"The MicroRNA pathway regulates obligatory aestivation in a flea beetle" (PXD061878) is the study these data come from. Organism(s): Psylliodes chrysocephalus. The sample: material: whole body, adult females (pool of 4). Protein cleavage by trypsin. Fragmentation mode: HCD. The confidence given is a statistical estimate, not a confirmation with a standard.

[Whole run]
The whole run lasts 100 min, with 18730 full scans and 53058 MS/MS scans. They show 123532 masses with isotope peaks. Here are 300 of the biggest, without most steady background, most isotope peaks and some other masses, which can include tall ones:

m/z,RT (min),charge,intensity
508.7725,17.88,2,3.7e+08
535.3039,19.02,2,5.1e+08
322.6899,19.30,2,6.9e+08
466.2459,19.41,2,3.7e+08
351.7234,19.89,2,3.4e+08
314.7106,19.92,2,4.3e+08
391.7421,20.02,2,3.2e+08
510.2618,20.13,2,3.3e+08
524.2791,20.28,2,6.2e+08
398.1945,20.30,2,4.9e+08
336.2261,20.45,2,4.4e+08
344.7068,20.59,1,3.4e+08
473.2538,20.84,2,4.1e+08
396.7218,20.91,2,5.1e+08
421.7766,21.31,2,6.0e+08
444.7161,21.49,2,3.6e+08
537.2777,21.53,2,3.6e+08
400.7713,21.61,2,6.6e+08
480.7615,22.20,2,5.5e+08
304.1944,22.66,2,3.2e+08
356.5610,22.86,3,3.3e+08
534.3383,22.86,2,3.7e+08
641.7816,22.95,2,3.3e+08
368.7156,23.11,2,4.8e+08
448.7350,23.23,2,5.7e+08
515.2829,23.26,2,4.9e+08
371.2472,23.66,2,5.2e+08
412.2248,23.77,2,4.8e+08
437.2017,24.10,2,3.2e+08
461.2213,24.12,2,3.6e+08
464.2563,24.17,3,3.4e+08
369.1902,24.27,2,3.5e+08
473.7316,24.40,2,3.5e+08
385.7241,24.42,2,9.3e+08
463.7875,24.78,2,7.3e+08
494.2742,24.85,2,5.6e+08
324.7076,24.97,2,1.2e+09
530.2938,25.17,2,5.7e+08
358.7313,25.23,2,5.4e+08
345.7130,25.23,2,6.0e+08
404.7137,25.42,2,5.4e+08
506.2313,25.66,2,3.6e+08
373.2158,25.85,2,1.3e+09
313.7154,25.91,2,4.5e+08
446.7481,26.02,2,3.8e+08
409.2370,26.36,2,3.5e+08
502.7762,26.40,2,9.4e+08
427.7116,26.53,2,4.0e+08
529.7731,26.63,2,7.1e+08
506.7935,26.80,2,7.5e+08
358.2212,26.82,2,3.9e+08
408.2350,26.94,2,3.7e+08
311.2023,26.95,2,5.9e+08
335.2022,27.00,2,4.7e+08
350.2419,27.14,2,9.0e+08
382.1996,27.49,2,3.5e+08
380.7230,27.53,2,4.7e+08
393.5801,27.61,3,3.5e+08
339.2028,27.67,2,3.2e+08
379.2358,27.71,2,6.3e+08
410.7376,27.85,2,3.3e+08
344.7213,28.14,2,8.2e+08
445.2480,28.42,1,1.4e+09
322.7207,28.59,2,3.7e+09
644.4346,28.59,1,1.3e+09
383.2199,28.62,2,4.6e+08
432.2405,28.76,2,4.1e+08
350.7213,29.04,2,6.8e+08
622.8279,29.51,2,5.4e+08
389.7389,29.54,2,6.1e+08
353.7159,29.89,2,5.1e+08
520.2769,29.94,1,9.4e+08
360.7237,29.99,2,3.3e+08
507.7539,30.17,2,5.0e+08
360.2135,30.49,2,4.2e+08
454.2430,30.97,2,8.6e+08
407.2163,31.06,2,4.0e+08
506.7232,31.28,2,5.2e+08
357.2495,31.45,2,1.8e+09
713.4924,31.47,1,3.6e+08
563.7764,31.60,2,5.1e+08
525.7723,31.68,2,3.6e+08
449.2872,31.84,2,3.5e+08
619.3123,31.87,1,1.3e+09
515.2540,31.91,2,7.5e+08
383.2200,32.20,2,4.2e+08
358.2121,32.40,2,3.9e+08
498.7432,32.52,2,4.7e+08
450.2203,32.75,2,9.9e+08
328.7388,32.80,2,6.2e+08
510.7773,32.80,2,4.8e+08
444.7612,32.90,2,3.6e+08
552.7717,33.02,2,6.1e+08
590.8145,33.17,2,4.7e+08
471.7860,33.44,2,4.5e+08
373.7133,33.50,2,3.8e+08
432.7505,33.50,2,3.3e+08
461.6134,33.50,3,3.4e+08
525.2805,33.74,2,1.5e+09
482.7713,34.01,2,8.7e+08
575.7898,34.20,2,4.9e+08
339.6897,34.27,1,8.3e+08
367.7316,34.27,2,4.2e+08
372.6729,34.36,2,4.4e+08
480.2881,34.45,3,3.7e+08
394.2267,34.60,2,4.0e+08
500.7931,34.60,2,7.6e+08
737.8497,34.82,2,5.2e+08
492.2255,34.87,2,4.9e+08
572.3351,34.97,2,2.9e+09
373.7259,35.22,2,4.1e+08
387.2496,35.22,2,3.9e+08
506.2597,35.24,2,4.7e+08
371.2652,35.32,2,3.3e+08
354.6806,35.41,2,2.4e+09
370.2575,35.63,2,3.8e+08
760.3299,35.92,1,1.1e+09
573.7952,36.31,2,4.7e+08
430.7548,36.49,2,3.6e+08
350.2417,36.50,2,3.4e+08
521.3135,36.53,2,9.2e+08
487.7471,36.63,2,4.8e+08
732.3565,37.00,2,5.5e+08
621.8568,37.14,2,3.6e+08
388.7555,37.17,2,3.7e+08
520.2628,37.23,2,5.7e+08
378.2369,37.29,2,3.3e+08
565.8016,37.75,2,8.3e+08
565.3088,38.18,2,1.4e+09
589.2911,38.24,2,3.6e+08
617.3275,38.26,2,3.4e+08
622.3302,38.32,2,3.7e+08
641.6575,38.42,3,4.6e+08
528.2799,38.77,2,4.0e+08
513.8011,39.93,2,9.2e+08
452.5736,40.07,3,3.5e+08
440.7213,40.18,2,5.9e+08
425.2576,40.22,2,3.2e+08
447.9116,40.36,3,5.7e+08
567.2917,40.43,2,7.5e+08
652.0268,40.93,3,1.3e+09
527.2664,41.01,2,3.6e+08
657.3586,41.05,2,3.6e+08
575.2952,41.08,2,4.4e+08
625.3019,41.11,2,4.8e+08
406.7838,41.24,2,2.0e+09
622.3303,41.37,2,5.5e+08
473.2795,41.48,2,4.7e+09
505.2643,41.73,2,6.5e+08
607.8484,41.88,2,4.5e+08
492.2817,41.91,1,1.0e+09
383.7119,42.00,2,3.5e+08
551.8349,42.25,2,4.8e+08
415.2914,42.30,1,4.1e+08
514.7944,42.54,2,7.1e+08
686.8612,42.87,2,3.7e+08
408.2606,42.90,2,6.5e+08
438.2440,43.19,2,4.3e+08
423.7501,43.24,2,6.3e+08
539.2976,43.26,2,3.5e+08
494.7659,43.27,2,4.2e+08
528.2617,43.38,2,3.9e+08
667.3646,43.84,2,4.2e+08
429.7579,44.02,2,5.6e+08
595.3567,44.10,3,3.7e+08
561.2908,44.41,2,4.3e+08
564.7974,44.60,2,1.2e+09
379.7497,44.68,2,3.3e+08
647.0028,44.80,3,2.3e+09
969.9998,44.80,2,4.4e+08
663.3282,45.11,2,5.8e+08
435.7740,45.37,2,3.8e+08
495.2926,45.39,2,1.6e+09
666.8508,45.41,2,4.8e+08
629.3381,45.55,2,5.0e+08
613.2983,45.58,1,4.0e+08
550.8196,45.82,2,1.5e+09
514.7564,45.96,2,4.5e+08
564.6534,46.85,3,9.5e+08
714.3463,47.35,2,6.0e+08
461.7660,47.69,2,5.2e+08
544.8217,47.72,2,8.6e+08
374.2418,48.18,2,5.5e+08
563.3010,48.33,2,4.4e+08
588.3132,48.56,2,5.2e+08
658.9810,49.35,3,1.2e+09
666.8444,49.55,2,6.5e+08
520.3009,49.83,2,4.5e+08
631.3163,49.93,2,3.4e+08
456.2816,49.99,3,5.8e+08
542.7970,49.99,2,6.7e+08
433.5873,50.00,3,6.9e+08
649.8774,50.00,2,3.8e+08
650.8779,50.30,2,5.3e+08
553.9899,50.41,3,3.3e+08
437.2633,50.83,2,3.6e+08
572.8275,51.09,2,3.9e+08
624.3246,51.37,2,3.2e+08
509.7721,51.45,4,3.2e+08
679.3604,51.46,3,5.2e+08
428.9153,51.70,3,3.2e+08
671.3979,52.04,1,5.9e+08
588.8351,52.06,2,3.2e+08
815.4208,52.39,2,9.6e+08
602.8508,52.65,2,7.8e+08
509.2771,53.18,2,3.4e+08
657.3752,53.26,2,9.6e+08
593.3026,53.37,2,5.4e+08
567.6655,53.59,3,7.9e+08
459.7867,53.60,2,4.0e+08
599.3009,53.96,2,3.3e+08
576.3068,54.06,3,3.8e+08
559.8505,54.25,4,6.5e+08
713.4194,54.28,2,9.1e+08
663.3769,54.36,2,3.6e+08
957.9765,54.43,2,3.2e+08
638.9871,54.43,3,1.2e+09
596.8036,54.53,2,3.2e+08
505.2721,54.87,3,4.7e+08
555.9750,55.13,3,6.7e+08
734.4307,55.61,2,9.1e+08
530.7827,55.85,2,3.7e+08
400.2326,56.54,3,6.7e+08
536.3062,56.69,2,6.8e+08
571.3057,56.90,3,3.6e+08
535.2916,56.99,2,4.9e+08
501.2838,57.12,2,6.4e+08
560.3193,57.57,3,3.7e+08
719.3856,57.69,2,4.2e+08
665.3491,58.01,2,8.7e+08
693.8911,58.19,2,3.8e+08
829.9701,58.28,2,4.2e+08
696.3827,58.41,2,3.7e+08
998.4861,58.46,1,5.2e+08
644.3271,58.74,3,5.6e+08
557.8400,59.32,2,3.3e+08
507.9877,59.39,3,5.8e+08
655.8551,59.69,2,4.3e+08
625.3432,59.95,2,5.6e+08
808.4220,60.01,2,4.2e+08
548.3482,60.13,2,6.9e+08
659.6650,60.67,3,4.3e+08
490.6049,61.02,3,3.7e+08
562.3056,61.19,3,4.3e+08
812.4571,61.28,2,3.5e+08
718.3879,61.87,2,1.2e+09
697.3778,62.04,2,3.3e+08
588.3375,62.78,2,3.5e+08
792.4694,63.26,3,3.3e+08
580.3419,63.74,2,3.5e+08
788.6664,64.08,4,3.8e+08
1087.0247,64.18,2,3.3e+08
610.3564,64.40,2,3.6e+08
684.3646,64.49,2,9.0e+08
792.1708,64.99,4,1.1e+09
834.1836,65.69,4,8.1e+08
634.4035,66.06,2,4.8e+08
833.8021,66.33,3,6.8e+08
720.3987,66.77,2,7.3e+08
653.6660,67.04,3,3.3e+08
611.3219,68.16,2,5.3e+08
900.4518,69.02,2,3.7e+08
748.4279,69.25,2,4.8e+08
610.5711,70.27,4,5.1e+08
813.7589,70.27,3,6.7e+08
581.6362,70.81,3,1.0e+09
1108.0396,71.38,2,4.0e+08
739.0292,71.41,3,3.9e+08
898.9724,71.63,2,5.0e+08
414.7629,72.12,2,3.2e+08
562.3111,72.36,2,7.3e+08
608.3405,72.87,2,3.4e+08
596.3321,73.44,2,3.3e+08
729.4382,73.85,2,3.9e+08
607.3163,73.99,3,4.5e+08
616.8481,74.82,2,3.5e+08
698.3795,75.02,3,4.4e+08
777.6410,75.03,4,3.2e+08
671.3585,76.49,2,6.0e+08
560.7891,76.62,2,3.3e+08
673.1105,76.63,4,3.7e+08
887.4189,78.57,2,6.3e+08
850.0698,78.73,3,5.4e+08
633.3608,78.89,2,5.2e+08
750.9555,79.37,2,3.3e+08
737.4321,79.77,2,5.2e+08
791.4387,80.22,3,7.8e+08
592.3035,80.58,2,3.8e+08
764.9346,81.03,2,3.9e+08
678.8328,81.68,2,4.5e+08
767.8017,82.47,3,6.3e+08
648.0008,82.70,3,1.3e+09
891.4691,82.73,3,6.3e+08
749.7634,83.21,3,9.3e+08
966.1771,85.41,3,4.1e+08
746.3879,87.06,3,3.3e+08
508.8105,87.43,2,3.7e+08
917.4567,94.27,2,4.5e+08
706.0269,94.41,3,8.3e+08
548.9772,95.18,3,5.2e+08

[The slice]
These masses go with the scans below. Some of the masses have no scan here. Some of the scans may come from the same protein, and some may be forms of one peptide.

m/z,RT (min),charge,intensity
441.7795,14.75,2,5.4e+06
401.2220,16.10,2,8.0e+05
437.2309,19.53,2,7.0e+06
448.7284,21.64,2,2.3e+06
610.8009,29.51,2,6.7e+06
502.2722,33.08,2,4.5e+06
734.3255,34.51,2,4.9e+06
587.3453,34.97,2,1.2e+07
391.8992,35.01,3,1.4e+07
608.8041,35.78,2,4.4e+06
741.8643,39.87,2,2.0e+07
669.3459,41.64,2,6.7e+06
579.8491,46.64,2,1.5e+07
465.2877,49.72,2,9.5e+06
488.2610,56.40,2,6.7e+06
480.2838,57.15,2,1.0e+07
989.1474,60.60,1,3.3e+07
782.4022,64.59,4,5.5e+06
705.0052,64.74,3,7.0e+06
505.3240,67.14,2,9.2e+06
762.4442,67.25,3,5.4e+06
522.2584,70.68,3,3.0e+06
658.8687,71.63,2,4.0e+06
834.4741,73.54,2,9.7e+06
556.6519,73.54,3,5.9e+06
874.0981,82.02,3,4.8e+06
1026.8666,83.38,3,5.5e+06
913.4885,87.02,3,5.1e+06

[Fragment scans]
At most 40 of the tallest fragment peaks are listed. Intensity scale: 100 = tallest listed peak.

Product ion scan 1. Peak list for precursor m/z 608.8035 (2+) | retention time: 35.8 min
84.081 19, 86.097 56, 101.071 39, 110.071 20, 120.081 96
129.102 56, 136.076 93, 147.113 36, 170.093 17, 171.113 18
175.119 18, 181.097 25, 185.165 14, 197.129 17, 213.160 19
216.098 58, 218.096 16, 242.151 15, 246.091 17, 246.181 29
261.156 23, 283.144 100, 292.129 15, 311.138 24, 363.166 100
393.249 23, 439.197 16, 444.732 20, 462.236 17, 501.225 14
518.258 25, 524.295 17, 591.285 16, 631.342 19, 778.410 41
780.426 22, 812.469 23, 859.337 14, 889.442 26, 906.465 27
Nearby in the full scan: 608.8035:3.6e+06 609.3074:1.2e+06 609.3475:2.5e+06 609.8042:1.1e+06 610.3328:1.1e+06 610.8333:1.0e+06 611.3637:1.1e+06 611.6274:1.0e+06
Assignments: 147.11 = y1+; 261.16 = y2+; 518.26 = y4+; 631.34 = y5+; 778.41 = y6+; 906.47 = y7+; 311.14 = b2+; 439.20 = b3+; 129.10 = y1-H2O+; 501.23 = y4-NH3+; 889.44 = y7-NH3+; 444.73 = y7-H2O++; 283.14 = a2+; 242.15 = int. IQ; 292.13 = int. YQ; 84.08 = imm K-NH3; 86.10 = imm L/I; 101.07 = imm Q; 120.08 = imm F; 136.08 = imm Y
ID: FYQFIQENK [99%]

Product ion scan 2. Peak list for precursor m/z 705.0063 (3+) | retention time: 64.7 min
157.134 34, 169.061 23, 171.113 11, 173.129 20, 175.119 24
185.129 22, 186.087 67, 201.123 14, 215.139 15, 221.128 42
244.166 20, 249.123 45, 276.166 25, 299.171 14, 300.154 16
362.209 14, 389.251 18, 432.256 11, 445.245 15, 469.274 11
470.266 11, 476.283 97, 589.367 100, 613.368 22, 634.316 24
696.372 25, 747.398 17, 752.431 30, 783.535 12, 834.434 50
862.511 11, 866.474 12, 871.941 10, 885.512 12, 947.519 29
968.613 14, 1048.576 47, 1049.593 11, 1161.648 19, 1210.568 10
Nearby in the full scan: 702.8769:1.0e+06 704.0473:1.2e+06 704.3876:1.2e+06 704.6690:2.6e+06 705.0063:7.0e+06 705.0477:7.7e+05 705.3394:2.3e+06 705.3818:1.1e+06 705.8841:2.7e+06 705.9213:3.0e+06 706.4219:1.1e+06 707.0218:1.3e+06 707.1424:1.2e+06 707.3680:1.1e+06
Assignments: no assignments
ID: unknown
A peptide near this m/z would explain some peaks: TFLTLSLSDVASR/2 at m/z 705.38, with 175.12 = y1+; 249.12 = b2+; 362.21 = b3+; 432.26 = y4+; 634.32 = y6+; 747.40 = y7+; 834.43 = y8+; 947.52 = y9+; 1161.65 = y11+

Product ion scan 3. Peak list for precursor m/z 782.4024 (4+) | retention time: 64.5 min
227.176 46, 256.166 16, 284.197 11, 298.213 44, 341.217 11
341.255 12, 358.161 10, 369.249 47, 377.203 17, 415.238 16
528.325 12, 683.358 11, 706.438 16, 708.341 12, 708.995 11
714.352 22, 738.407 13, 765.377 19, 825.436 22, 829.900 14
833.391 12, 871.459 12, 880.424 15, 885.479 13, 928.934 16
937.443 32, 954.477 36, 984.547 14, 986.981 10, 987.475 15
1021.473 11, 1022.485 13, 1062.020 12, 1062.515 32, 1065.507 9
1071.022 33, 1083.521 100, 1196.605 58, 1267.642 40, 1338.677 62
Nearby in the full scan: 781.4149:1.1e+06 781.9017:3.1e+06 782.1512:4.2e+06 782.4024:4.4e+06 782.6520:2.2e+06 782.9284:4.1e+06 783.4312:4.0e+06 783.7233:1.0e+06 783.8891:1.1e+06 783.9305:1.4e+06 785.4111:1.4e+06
Assignments: 683.36 = y5+; 765.38 = y12++; 829.90 = y13++; 880.42 = y14++; 937.44 = y15++; 986.98 = y16++; 1071.02 = y18++; 714.35 = y18+++; 284.20 = b3+; 415.24 = b4+; 528.33 = b5+; 885.48 = b8+; 984.55 = b9+; 928.93 = y15-NH3++; 1062.02 = y18-H2O++; 1062.52 = y18-NH3++; 358.16 = int. LDE; 987.48 = y16++ isotope
ID: LGIMILDEVPAVNTENYNNDLLENHKR isolated at M+2 [90%]

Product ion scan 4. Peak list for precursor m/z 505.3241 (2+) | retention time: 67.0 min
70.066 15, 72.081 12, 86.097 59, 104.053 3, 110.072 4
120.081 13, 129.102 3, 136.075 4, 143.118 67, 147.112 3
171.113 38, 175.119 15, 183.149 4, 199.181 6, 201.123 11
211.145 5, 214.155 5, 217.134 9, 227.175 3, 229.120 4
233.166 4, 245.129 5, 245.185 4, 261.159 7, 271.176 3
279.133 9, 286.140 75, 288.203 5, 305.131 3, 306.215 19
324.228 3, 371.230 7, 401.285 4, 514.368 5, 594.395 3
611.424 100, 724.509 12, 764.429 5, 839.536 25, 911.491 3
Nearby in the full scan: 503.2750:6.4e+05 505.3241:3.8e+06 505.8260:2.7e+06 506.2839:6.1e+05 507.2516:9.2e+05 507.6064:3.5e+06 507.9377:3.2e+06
Assignments: 175.12 = y1+; 288.20 = y2+; 401.29 = y3+; 514.37 = y4+; 611.42 = y5+; 306.22 = y5++; 724.51 = y6+; 839.54 = y7+; 171.11 = b2+; 286.14 = b3+; 271.18 = y2-NH3+; 594.40 = y5-NH3+; 143.12 = a2+; 183.15 = int. LP-CO; 199.18 = int. LI-CO; 201.12 = int. LD-CO; 211.15 = int. LP; 227.18 = int. LI; 229.12 = int. LD; 324.23 = int. LPL; 70.07 = imm P; 86.10 = imm L/I
ID: GLDLPLIIR [99%]

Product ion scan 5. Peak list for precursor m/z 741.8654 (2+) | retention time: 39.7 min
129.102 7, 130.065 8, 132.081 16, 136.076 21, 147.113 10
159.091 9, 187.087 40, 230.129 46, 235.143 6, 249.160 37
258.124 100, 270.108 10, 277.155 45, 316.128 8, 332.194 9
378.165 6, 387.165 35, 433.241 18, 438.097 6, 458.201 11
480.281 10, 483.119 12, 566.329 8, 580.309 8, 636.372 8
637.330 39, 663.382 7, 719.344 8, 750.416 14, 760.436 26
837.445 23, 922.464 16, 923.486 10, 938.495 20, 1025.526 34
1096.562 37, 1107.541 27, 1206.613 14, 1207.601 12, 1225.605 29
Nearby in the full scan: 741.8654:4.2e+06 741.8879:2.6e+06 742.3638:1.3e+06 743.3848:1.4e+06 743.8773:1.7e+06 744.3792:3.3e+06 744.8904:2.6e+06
Assignments: 147.11 = y1+; 332.19 = y3+; 433.24 = y4+; 580.31 = y5+; 637.33 = y6+; 750.42 = y7+; 837.45 = y8+; 938.50 = y9+; 1025.53 = y10+; 1096.56 = y11+; 1225.61 = y12+; 258.12 = b2+; 387.17 = b3+; 458.20 = b4+; 129.10 = y1-H2O+; 1207.60 = y12-H2O+; 230.13 = a2+; 316.13 = int. WE; 159.09 = imm W
ID: AWEASTSIGFTNAK [99%]

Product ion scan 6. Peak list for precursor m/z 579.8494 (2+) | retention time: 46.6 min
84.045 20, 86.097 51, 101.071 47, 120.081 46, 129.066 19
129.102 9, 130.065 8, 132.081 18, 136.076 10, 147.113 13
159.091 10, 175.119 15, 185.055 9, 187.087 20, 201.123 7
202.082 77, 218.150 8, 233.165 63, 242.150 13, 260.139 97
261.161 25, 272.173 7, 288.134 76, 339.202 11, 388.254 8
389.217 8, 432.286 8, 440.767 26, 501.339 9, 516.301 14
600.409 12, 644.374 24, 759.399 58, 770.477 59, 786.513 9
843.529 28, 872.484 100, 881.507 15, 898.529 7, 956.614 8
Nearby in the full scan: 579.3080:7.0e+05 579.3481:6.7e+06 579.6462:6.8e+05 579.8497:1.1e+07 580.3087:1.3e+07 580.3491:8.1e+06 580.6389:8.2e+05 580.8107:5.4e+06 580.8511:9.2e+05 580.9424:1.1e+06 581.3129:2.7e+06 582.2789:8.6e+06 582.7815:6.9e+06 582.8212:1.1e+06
Assignments: 147.11 = y1+; 218.15 = y2+; 432.29 = y4+; 770.48 = y7+; 898.53 = y8+; 261.16 = b2+; 389.22 = b3+; 129.10 = y1-H2O+; 201.12 = y2-NH3+; 881.51 = y8-NH3+; 440.77 = y8-H2O++; 233.17 = a2+; 339.20 = int. LQP; 84.05 = imm Q-NH3; 86.10 = imm L/I; 101.07 = imm Q; 120.08 = imm F
ID: FLQPLQTLAK [99%]

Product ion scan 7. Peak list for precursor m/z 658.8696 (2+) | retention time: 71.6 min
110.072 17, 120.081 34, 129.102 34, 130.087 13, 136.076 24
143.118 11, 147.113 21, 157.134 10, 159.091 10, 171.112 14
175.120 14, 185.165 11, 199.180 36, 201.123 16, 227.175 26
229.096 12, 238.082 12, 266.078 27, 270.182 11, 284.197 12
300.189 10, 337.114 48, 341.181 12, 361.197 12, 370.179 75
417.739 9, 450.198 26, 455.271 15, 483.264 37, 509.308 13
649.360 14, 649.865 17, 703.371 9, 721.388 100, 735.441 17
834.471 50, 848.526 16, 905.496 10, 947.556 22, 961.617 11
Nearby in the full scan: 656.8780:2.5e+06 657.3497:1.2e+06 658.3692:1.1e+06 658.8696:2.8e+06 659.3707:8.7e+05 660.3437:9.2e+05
Assignments: 147.11 = y1+; 509.31 = y4+; 721.39 = y6+; 361.20 = y6++; 834.47 = y7+; 417.74 = y7++; 947.56 = y8+; 370.18 = b3+; 483.26 = b4+; 129.10 = y1-H2O+; 130.09 = y1-NH3+; 703.37 = y6-H2O+; 455.27 = a4+; 649.87 = prec-H2O++; 199.18 = int. II-CO; 227.18 = int. II; 341.18 = int. PDK; 120.08 = imm F
ID: C[Pyro-carbamidomethyl]IIILPDKFSK [70%]

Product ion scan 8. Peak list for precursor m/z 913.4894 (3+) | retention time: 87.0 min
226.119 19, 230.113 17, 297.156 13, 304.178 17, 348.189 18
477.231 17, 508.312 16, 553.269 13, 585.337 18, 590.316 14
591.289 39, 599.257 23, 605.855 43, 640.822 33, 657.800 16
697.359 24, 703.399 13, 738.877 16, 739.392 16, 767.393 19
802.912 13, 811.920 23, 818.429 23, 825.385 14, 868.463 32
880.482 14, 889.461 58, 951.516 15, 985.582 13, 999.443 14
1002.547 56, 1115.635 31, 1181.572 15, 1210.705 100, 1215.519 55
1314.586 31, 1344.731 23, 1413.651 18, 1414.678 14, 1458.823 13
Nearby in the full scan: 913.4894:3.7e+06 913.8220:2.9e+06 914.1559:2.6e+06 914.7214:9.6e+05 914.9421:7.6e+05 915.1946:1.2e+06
Assignments: 348.19 = y3+; 477.23 = y4+; 590.32 = y5+; 703.40 = y6+; 818.43 = y7+; 889.46 = y8+; 1002.55 = y9+; 1115.64 = y10+; 1344.73 = y12+; 304.18 = b2+; 739.39 = b7+; 1181.57 = b11+; 591.29 = b11++; 640.82 = b12++; 811.92 = b15++; 868.46 = b16++; 230.11 = y4-H2O++; 802.91 = b15-H2O++; 951.52 = b18-H2O++
ID: FRPGPPSDQAQVLTQLIADIIENSK isolated at M+1 [99%]

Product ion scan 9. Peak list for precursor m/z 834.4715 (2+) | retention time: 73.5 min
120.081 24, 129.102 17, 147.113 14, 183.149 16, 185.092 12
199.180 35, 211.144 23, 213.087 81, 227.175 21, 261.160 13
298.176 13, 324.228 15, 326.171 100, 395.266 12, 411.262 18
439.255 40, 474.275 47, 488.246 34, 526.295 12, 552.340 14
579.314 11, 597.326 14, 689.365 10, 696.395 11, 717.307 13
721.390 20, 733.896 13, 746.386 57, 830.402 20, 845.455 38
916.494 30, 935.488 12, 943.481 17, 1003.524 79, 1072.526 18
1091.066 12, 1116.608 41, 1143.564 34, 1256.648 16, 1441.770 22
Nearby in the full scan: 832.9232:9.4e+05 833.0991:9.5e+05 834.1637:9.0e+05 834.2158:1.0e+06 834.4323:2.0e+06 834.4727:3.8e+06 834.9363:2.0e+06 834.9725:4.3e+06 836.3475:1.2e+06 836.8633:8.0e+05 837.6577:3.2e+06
Assignments: 147.11 = y1+; 474.28 = y4+; 689.37 = y6+; 746.39 = y7+; 845.46 = y8+; 916.49 = y9+; 1003.52 = y10+; 1116.61 = y11+; 1441.77 = y14+; 721.39 = y14++; 227.18 = b2+; 324.23 = b3+; 439.26 = b4+; 552.34 = b5+; 129.10 = y1-H2O+; 199.18 = a2+; 411.26 = a4+; 183.15 = int. LP-CO; 185.09 = int. PD-CO; 211.14 = int. LP; 213.09 = int. PD; 326.17 = int. LPD; 597.33 = int. PDILSA
ID: ILPDILSAVGNTPMVK [99%]
Likely interfering peptide: AMPLLAEIINDPESR/2 at m/z 834.93, with 488.25 = y4+; 830.40 = y7+; 943.48 = y8+; 1072.53 = y9+; 1143.56 = y10+; 1256.65 = y11+

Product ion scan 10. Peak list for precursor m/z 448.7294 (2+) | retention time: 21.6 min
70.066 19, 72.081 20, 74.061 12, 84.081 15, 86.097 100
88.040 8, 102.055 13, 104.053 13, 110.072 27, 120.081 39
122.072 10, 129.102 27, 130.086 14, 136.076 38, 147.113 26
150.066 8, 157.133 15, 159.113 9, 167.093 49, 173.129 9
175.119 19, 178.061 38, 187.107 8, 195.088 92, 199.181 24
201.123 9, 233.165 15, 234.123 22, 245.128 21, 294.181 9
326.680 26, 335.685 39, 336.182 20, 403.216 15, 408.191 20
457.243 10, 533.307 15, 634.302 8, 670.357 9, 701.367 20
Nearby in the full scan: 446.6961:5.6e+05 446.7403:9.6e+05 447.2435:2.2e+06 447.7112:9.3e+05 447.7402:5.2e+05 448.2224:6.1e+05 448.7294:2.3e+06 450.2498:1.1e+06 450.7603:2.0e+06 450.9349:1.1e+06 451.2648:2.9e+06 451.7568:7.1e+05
Assignments: 147.11 = y1+; 294.18 = y2+; 457.24 = y3+; 701.37 = y5+; 195.09 = b2+; 129.10 = y1-H2O+; 130.09 = y1-NH3+; 167.09 = a2+; 408.19 = int. PFY; 70.07 = imm P; 84.08 = imm K-NH3; 110.07 = imm H; 120.08 = imm F; 136.08 = imm Y
ID: GHPFYFK isolated at M+1 [95%]

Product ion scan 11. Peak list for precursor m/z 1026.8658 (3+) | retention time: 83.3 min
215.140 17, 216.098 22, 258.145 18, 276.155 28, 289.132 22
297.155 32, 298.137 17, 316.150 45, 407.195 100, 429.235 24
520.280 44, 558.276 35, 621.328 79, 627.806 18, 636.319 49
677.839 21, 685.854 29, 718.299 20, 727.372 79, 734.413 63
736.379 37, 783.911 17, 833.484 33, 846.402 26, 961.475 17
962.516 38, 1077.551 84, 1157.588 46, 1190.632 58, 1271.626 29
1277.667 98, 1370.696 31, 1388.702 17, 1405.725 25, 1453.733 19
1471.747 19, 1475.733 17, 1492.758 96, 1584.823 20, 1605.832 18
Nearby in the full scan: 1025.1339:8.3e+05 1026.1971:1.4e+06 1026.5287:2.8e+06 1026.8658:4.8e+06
Assignments: 276.16 = y2+; 407.20 = y3+; 520.28 = y4+; 621.33 = y5+; 734.41 = y6+; 833.48 = y7+; 962.52 = y8+; 1077.55 = y9+; 1190.63 = y10+; 1277.67 = y11+; 1405.73 = y12+; 1492.76 = y13+; 1605.83 = y14+; 316.15 = b3+; 429.24 = b4+; 558.28 = b5+; 846.40 = b7+; 1157.59 = b10+; 1271.63 = b11+; 636.32 = b11++; 1370.70 = b12+; 685.85 = b12++; 1471.75 = b13+; 736.38 = b13++; 1584.82 = b14+; 258.15 = y2-H2O+; 1388.70 = y12-NH3+; 1475.73 = y13-NH3+; 298.14 = b3-H2O+; 627.81 = b11-NH3++; 1453.73 = b13-H2O+; 727.37 = b13-H2O++; 783.91 = b14-H2O++; 215.14 = int. TI; 216.10 = int. SQ; 289.13 = int. C[Carbamidomethyl]K
ID: VTDLEC[Carbamidomethyl]KPTINVTISQSLDEVLTIMEK isolated at M+2 [99%]

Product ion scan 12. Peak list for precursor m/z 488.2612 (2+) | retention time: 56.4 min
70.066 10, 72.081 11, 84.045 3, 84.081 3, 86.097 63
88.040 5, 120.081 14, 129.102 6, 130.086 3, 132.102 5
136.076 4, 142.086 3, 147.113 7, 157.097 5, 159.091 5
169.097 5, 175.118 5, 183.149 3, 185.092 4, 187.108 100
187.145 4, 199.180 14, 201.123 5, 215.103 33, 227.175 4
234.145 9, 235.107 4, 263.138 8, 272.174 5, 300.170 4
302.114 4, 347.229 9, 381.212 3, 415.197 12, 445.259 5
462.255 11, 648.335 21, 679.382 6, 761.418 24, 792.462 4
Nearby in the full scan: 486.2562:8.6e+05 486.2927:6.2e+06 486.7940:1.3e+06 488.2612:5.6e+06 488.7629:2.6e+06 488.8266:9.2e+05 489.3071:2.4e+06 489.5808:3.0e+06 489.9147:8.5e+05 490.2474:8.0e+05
Assignments: 147.11 = y1+; 234.15 = y2+; 347.23 = y3+; 462.26 = y4+; 648.34 = y5+; 761.42 = y6+; 381.21 = y6++; 215.10 = b2+; 129.10 = y1-H2O+; 130.09 = y1-NH3+; 88.04 = a1+; 187.11 = a2+; 201.12 = int. LS; 272.17 = int. LW-CO; 300.17 = int. LW; 302.11 = int. WD; 415.20 = int. LWD; 72.08 = imm V; 84.08 = imm K-NH3; 86.10 = imm L/I; 159.09 = imm W
ID: DVLWDLSK [99%]

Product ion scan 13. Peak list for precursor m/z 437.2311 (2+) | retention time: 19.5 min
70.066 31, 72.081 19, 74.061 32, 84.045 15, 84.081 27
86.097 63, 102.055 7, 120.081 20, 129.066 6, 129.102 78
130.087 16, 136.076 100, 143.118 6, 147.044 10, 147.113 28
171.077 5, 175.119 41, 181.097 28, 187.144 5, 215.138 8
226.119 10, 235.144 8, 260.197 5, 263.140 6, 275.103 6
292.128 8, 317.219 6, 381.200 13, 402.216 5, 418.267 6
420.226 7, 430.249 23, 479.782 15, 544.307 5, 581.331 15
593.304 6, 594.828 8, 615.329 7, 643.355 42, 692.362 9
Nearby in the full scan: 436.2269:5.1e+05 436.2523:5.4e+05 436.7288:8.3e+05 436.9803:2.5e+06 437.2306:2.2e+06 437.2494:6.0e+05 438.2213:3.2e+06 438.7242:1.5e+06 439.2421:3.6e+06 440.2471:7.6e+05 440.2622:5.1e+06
Assignments: no assignments
ID: not identified

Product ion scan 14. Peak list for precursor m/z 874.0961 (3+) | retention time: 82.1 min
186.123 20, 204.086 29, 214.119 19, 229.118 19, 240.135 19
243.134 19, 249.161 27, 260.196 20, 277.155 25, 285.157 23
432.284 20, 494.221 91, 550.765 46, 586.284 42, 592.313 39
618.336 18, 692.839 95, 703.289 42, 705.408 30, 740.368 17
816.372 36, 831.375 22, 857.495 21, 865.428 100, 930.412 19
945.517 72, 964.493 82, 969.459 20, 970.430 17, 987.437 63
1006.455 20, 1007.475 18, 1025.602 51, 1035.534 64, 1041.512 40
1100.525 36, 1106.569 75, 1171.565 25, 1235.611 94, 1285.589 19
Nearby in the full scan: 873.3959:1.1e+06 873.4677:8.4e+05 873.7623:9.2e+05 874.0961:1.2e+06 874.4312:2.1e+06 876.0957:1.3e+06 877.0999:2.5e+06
Assignments: no assignments
ID: none found

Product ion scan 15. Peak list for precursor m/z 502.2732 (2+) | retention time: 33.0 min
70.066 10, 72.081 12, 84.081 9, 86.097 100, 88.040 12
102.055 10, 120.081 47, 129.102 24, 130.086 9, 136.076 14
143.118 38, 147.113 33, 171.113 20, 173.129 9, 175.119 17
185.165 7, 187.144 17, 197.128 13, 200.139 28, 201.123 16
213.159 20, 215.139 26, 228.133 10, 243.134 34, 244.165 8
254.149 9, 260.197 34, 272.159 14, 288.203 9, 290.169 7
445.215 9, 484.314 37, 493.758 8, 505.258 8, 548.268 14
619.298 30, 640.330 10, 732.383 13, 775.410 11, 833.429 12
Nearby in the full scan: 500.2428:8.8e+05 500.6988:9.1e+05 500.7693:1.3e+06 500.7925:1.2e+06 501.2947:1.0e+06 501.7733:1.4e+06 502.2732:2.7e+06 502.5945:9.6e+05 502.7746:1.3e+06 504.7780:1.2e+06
Assignments: 175.12 = y1+; 505.26 = y4+; 619.30 = y5+; 732.38 = y6+; 833.43 = y7+; 171.11 = b2+; 272.16 = b3+; 254.15 = b3-H2O+; 143.12 = a2+; 244.17 = a3+; 493.76 = prec-NH3++; 86.10 = imm L/I
ID: GLTLNC[Carbamidomethyl]LGR [99%]

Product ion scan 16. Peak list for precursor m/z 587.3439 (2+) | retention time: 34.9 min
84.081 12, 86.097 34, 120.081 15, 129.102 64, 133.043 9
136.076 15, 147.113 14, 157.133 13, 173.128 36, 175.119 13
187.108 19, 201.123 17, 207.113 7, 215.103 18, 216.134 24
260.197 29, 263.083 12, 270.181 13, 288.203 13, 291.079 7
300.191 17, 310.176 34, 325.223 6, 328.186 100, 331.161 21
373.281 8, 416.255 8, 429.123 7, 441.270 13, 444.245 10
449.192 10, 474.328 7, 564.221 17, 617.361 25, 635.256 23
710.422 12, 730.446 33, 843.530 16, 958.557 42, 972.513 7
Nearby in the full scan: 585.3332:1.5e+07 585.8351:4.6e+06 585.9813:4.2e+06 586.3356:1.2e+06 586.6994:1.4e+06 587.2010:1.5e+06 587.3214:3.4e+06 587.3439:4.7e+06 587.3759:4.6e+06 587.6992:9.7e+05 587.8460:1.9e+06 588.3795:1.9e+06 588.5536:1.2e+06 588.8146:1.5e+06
Assignments: 175.12 = y1+; 288.20 = y2+; 617.36 = y5+; 730.45 = y6+; 843.53 = y7+; 958.56 = y8+; 216.13 = b2+; 331.16 = b3+; 444.25 = b4+; 84.08 = imm K-NH3; 86.10 = imm L/I
ID: SKDILSIEIR [99%]

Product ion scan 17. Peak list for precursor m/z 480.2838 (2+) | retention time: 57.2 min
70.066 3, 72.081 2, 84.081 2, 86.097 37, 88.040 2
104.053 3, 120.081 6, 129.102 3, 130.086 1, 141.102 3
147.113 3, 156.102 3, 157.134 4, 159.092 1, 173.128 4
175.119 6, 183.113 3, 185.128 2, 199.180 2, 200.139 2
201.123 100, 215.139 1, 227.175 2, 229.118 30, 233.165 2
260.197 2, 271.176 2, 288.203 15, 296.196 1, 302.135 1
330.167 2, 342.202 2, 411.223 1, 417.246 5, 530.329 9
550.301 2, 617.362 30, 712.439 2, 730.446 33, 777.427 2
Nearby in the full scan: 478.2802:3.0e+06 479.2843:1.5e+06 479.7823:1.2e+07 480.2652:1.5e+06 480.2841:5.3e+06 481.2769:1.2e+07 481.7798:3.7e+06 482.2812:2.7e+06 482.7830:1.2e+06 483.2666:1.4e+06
Assignments: 175.12 = y1+; 288.20 = y2+; 417.25 = y3+; 530.33 = y4+; 617.36 = y5+; 730.45 = y6+; 229.12 = b2+; 342.20 = b3+; 271.18 = y2-NH3+; 712.44 = y6-H2O+; 411.22 = b4-H2O+; 88.04 = a1+; 201.12 = a2+; 199.18 = int. IL-CO; 227.18 = int. IL; 330.17 = int. SIE; 86.10 = imm L/I
ID: DILSIEIR isolated at M+1 [99%]

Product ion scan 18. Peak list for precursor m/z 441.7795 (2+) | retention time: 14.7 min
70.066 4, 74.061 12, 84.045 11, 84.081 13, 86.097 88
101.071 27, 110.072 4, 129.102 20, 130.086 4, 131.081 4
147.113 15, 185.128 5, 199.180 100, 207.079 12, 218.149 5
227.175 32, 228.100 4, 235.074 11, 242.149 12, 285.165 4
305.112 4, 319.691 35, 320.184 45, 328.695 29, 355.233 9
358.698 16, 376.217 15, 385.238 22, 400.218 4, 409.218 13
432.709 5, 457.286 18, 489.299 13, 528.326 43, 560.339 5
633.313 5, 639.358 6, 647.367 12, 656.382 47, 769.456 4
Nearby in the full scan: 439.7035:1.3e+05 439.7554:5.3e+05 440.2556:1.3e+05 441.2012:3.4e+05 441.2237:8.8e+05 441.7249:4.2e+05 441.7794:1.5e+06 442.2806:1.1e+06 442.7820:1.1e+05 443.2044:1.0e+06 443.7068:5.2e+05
Assignments: 147.11 = y1+; 457.29 = y4+; 528.33 = y5+; 656.38 = y6+; 328.70 = y6++; 385.24 = y7++; 227.18 = b2+; 355.23 = b3+; 129.10 = y1-H2O+; 130.09 = y1-NH3+; 639.36 = y6-NH3+; 320.18 = y6-NH3++; 199.18 = a2+; 242.15 = int. LQ; 285.17 = int. AGR; 70.07 = imm P; 84.05 = imm Q-NH3; 84.08 = imm K-NH3; 86.10 = imm L/I; 101.07 = imm Q
ID: LLQAGRPK [99%]

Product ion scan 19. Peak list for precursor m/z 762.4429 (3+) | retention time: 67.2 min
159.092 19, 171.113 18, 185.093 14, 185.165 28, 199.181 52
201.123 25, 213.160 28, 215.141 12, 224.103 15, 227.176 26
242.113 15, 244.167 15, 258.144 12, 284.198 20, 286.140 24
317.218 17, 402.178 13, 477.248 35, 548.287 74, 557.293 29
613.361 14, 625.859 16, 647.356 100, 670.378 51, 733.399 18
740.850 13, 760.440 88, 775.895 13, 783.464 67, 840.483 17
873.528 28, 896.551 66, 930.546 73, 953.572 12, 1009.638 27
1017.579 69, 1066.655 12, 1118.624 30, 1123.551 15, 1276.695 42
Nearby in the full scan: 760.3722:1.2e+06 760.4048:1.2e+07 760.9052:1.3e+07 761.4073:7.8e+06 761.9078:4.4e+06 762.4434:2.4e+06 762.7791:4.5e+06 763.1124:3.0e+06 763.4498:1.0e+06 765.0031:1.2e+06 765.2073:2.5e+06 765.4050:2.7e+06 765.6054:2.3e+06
Assignments: 317.22 = y3+; 477.25 = y4+; 548.29 = y5+; 647.36 = y6+; 760.44 = y7+; 873.53 = y8+; 930.55 = y9+; 1017.58 = y10+; 1118.62 = y11+; 1276.70 = y13+; 227.18 = b2+; 613.36 = b5+; 670.38 = b6+; 783.46 = b7+; 896.55 = b8+; 1009.64 = b9+; 1066.66 = b10+; 199.18 = a2+; 171.11 = int. GL; 185.17 = int. LV-CO; 213.16 = int. LV; 258.14 = int. KE; 284.20 = int. GLL
ID: LIKEEGLLIGTTSGLLVAC[Carbamidomethyl]AVK [99%]

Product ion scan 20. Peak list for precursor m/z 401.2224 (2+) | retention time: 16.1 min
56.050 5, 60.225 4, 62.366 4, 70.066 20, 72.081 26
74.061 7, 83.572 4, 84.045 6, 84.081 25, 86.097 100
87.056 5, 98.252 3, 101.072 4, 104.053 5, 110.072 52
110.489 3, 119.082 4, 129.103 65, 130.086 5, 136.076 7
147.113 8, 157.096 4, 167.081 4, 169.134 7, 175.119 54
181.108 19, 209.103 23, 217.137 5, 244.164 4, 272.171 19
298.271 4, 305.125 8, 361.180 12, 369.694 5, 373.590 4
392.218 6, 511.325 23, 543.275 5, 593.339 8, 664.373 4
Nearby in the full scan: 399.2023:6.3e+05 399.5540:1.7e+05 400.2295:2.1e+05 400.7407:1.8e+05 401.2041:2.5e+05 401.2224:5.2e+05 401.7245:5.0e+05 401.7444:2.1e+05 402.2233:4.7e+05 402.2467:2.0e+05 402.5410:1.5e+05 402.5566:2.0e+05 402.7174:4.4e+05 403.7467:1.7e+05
Assignments: no assignments
ID: unknown

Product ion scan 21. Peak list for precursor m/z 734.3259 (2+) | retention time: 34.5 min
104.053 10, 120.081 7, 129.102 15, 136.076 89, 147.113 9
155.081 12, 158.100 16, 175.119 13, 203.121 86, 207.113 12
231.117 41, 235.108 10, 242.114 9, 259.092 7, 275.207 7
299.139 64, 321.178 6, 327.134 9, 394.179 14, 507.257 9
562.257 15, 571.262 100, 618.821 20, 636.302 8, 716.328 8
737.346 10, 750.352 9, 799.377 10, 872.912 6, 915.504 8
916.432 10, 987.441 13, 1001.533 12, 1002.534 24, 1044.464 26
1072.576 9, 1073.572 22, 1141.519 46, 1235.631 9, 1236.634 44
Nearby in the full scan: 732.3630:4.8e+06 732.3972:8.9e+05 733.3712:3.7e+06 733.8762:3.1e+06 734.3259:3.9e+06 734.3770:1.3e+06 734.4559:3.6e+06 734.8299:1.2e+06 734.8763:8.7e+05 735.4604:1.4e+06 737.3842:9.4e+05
Assignments: 147.11 = y1+; 321.18 = y3+; 507.26 = y4+; 636.30 = y5+; 737.35 = y6+; 987.44 = y8+; 1044.46 = y9+; 1141.52 = y10+; 571.26 = y10++; 327.13 = b2+; 129.10 = y1-H2O+; 562.26 = y10-H2O++; 299.14 = a2+; 155.08 = int. PG; 242.11 = int. PGS; 136.08 = imm Y
ID: YYPGSYTEWSSK [99%]

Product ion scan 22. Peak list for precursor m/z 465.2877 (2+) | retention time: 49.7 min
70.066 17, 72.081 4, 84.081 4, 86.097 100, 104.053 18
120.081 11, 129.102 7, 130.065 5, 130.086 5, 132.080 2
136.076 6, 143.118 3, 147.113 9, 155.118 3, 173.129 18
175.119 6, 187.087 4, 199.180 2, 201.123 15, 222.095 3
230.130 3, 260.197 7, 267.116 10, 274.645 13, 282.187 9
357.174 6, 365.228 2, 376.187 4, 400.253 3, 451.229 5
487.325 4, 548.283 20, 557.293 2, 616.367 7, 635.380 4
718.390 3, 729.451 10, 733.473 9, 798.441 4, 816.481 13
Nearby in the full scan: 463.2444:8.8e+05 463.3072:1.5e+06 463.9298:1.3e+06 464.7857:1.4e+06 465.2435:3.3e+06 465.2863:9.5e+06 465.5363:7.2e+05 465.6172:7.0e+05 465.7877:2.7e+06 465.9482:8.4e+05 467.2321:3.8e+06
Assignments: 147.11 = y1+; 260.20 = y2+; 487.33 = y4+; 616.37 = y5+; 729.45 = y6+; 365.23 = y6++; 816.48 = y7+; 201.12 = b2+; 557.29 = b5+; 129.10 = y1-H2O+; 130.09 = y1-NH3+; 173.13 = a2+; 357.17 = int. IEN; 84.08 = imm K-NH3; 86.10 = imm L/I
ID: LSIENILK [95%]
Likely interfering peptide: VRPLPIGIPFER/3 at m/z 465.28, with 175.12 = y1+; 451.23 = y3+; 548.28 = y4+; 718.39 = y6+; 733.47 = b7+

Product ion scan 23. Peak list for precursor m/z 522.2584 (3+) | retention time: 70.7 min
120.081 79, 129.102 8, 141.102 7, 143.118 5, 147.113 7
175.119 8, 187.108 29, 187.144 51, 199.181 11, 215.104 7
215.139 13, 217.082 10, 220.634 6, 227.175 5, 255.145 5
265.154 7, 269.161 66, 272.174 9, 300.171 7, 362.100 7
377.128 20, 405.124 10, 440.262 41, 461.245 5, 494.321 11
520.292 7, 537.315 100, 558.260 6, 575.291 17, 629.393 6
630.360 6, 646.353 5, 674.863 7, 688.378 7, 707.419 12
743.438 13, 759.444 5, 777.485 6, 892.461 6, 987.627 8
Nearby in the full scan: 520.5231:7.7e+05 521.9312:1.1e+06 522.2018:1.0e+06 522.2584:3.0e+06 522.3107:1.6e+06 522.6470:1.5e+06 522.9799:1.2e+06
Assignments: 175.12 = y1+; 461.25 = y4+; 575.29 = y5+; 688.38 = y6+; 892.46 = y8+; 215.10 = b2+; 558.26 = y5-NH3+; 187.11 = a2+; 120.08 = imm F
ID: DVSELEGFLNNATR [90%]
Likely interfering peptide: LLGQFSLVGIPPAPR/3 at m/z 522.31, with 227.18 = b2+; 272.17 = y2+; 440.26 = y4+; 537.32 = y5+; 646.35 = b6+; 707.42 = y7+; 759.44 = b7+

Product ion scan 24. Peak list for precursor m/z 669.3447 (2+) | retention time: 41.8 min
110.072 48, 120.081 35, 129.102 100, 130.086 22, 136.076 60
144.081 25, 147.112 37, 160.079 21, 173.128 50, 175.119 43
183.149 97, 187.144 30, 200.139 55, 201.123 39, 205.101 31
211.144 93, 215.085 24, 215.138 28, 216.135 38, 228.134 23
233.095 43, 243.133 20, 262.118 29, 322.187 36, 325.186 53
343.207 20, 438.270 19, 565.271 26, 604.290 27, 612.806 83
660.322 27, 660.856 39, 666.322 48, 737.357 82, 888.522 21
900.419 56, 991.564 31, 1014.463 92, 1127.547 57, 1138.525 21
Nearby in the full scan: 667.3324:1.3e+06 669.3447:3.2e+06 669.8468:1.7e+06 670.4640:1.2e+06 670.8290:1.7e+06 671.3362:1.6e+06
Assignments: 175.12 = y1+; 322.19 = y2+; 565.27 = y5+; 666.32 = y6+; 737.36 = y7+; 900.42 = y8+; 1014.46 = y9+; 1127.55 = y10+; 612.81 = y11++; 211.14 = b2+; 438.27 = b4+; 604.29 = y11-NH3++; 183.15 = a2+; 200.14 = int. LN-CO; 228.13 = int. LN; 325.19 = int. PLN; 120.08 = imm F; 136.08 = imm Y
ID: LPLNYATGGEFR [99%]

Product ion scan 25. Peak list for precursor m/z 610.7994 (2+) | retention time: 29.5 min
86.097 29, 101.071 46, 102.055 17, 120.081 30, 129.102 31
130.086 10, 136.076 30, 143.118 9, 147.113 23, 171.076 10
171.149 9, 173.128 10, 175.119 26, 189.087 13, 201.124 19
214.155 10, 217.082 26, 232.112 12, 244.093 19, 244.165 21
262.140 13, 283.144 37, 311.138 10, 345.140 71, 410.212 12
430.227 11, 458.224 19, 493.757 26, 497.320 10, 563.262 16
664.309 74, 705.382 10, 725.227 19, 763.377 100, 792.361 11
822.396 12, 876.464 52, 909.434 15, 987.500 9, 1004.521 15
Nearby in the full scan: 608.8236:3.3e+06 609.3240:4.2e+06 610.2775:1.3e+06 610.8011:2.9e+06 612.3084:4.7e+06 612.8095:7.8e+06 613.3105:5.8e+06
Assignments: 175.12 = y1+; 563.26 = y4+; 664.31 = y5+; 763.38 = y6+; 876.46 = y7+; 1004.52 = y8+; 217.08 = b2+; 345.14 = b3+; 458.22 = b4+; 987.50 = y8-NH3+; 493.76 = y8-H2O++; 189.09 = a2+; 430.23 = a4+; 173.13 = int. VT-CO; 201.12 = int. VT; 244.09 = int. DQ; 86.10 = imm L/I; 101.07 = imm Q
ID: TDQIVTC[Carbamidomethyl]LDR [99%]

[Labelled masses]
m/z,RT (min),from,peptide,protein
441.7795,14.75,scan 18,LLQAGRPK,ATP synthase subunit g (A0A9P0G6K1)
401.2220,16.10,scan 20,unknown,-
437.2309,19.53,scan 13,unknown,-
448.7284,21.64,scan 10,GHPFYFK isolated at M+1,"N-alpha-acetyltransferase 15, NatA auxiliary subunit (A0A9P0CUE7)"
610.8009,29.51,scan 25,TDQIVTC[Carbamidomethyl]LDR,cystathionine beta-synthase (A0A9P0G437)
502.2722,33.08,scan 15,GLTLNC[Carbamidomethyl]LGR,"N-alpha-acetyltransferase 15, NatA auxiliary subunit (A0A9P0CUE7)"
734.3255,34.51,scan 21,YYPGSYTEWSSK,Rhodanese domain-containing protein (A0A9P0D5P3)
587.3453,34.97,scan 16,SKDILSIEIR,Calcyclin-binding protein (A0A9P0CZI3)
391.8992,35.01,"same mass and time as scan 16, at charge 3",SKDILSIEIR,Calcyclin-binding protein (A0A9P0CZI3)
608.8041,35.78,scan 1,FYQFIQENK,"N-alpha-acetyltransferase 15, NatA auxiliary subunit (A0A9P0CUE7)"
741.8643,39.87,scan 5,AWEASTSIGFTNAK,Rhodanese domain-containing protein (A0A9P0D5P3)
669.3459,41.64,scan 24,LPLNYATGGEFR,"N-alpha-acetyltransferase 15, NatA auxiliary subunit (A0A9P0CUE7)"
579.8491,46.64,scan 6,FLQPLQTLAK,"N-alpha-acetyltransferase 15, NatA auxiliary subunit (A0A9P0CUE7)"
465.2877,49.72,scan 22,LSIENILK,Uncharacterized protein (A0A9P0CCF4)
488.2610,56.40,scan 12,DVLWDLSK,Uncharacterized protein (A0A9P0CCF4)
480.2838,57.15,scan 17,DILSIEIR isolated at M+1,Calcyclin-binding protein (A0A9P0CZI3)
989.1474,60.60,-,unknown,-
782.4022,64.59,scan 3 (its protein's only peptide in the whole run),LGIMILDEVPAVNTENYNNDLLENHKR isolated at M+2,Beta-glucuronidase (A0A9P0G5Y7) (rests on one peptide)
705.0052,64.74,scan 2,unknown,-
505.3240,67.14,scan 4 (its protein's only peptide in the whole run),GLDLPLIIR,Beta-glucuronidase (A0A9P0G5Y7) (rests on one peptide)
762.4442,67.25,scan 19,LIKEEGLLIGTTSGLLVAC[Carbamidomethyl]AVK,cystathionine beta-synthase (A0A9P0G437)
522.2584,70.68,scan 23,DVSELEGFLNNATR,Calcyclin-binding protein (A0A9P0CZI3)
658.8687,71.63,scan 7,C[Pyro-carbamidomethyl]IIILPDKFSK (uncertain),"cystathionine beta-synthase (A0A9P0G437), if the peptide is right"
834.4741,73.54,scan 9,ILPDILSAVGNTPMVK,cystathionine beta-synthase (A0A9P0G437)
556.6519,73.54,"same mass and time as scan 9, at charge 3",ILPDILSAVGNTPMVK,cystathionine beta-synthase (A0A9P0G437)
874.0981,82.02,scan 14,unknown,-
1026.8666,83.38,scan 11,VTDLEC[Carbamidomethyl]KPTINVTISQSLDEVLTIMEK isolated at M+2,cystathionine beta-synthase (A0A9P0G437)
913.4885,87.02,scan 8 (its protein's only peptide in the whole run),FRPGPPSDQAQVLTQLIADIIENSK isolated at M+1,Ribosomal RNA-processing protein 43 (A0A9P0G9U8) (rests on one peptide)

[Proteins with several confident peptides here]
- Scans 1, 6, 10, 15 and 24: 5 peptides of N-alpha-acetyltransferase 15, NatA auxiliary subunit (PSYICH_LOCUS7140, A0A9P0CUE7). These scans cover residues 54-62, 295-306, 551-557, 661-670 and 716-724 of its 862 residues.
- Scans 3 and 4: 2 peptides of Beta-glucuronidase (PSYICH_LOCUS4317, A0A9P0G5Y7). These scans cover residues 338-346 and 377-403 of its 624 residues.
- Scans 5 and 21: 2 peptides of Rhodanese domain-containing protein (PSYICH_LOCUS11817, A0A9P0D5P3). These scans cover residues 86-111 of its 112 residues.
- Scans 9, 11, 19 and 25: 4 peptides of cystathionine beta-synthase (PSYICH_LOCUS253, A0A9P0G437). These scans cover residues 47-62, 310-331, 386-412 and 448-457 of its 512 residues. Scan 7 may belong here too.
- Scans 12 and 22: 2 peptides of Uncharacterized protein (PSYICH_LOCUS576, A0A9P0CCF4). These scans cover residues 237-244 and 254-261 of its 867 residues.
- Scans 16, 17 and 23: 3 peptides of Calcyclin-binding protein (PSYICH_LOCUS6473, A0A9P0CZI3). These scans cover residues 10-23 and 26-35 of its 231 residues.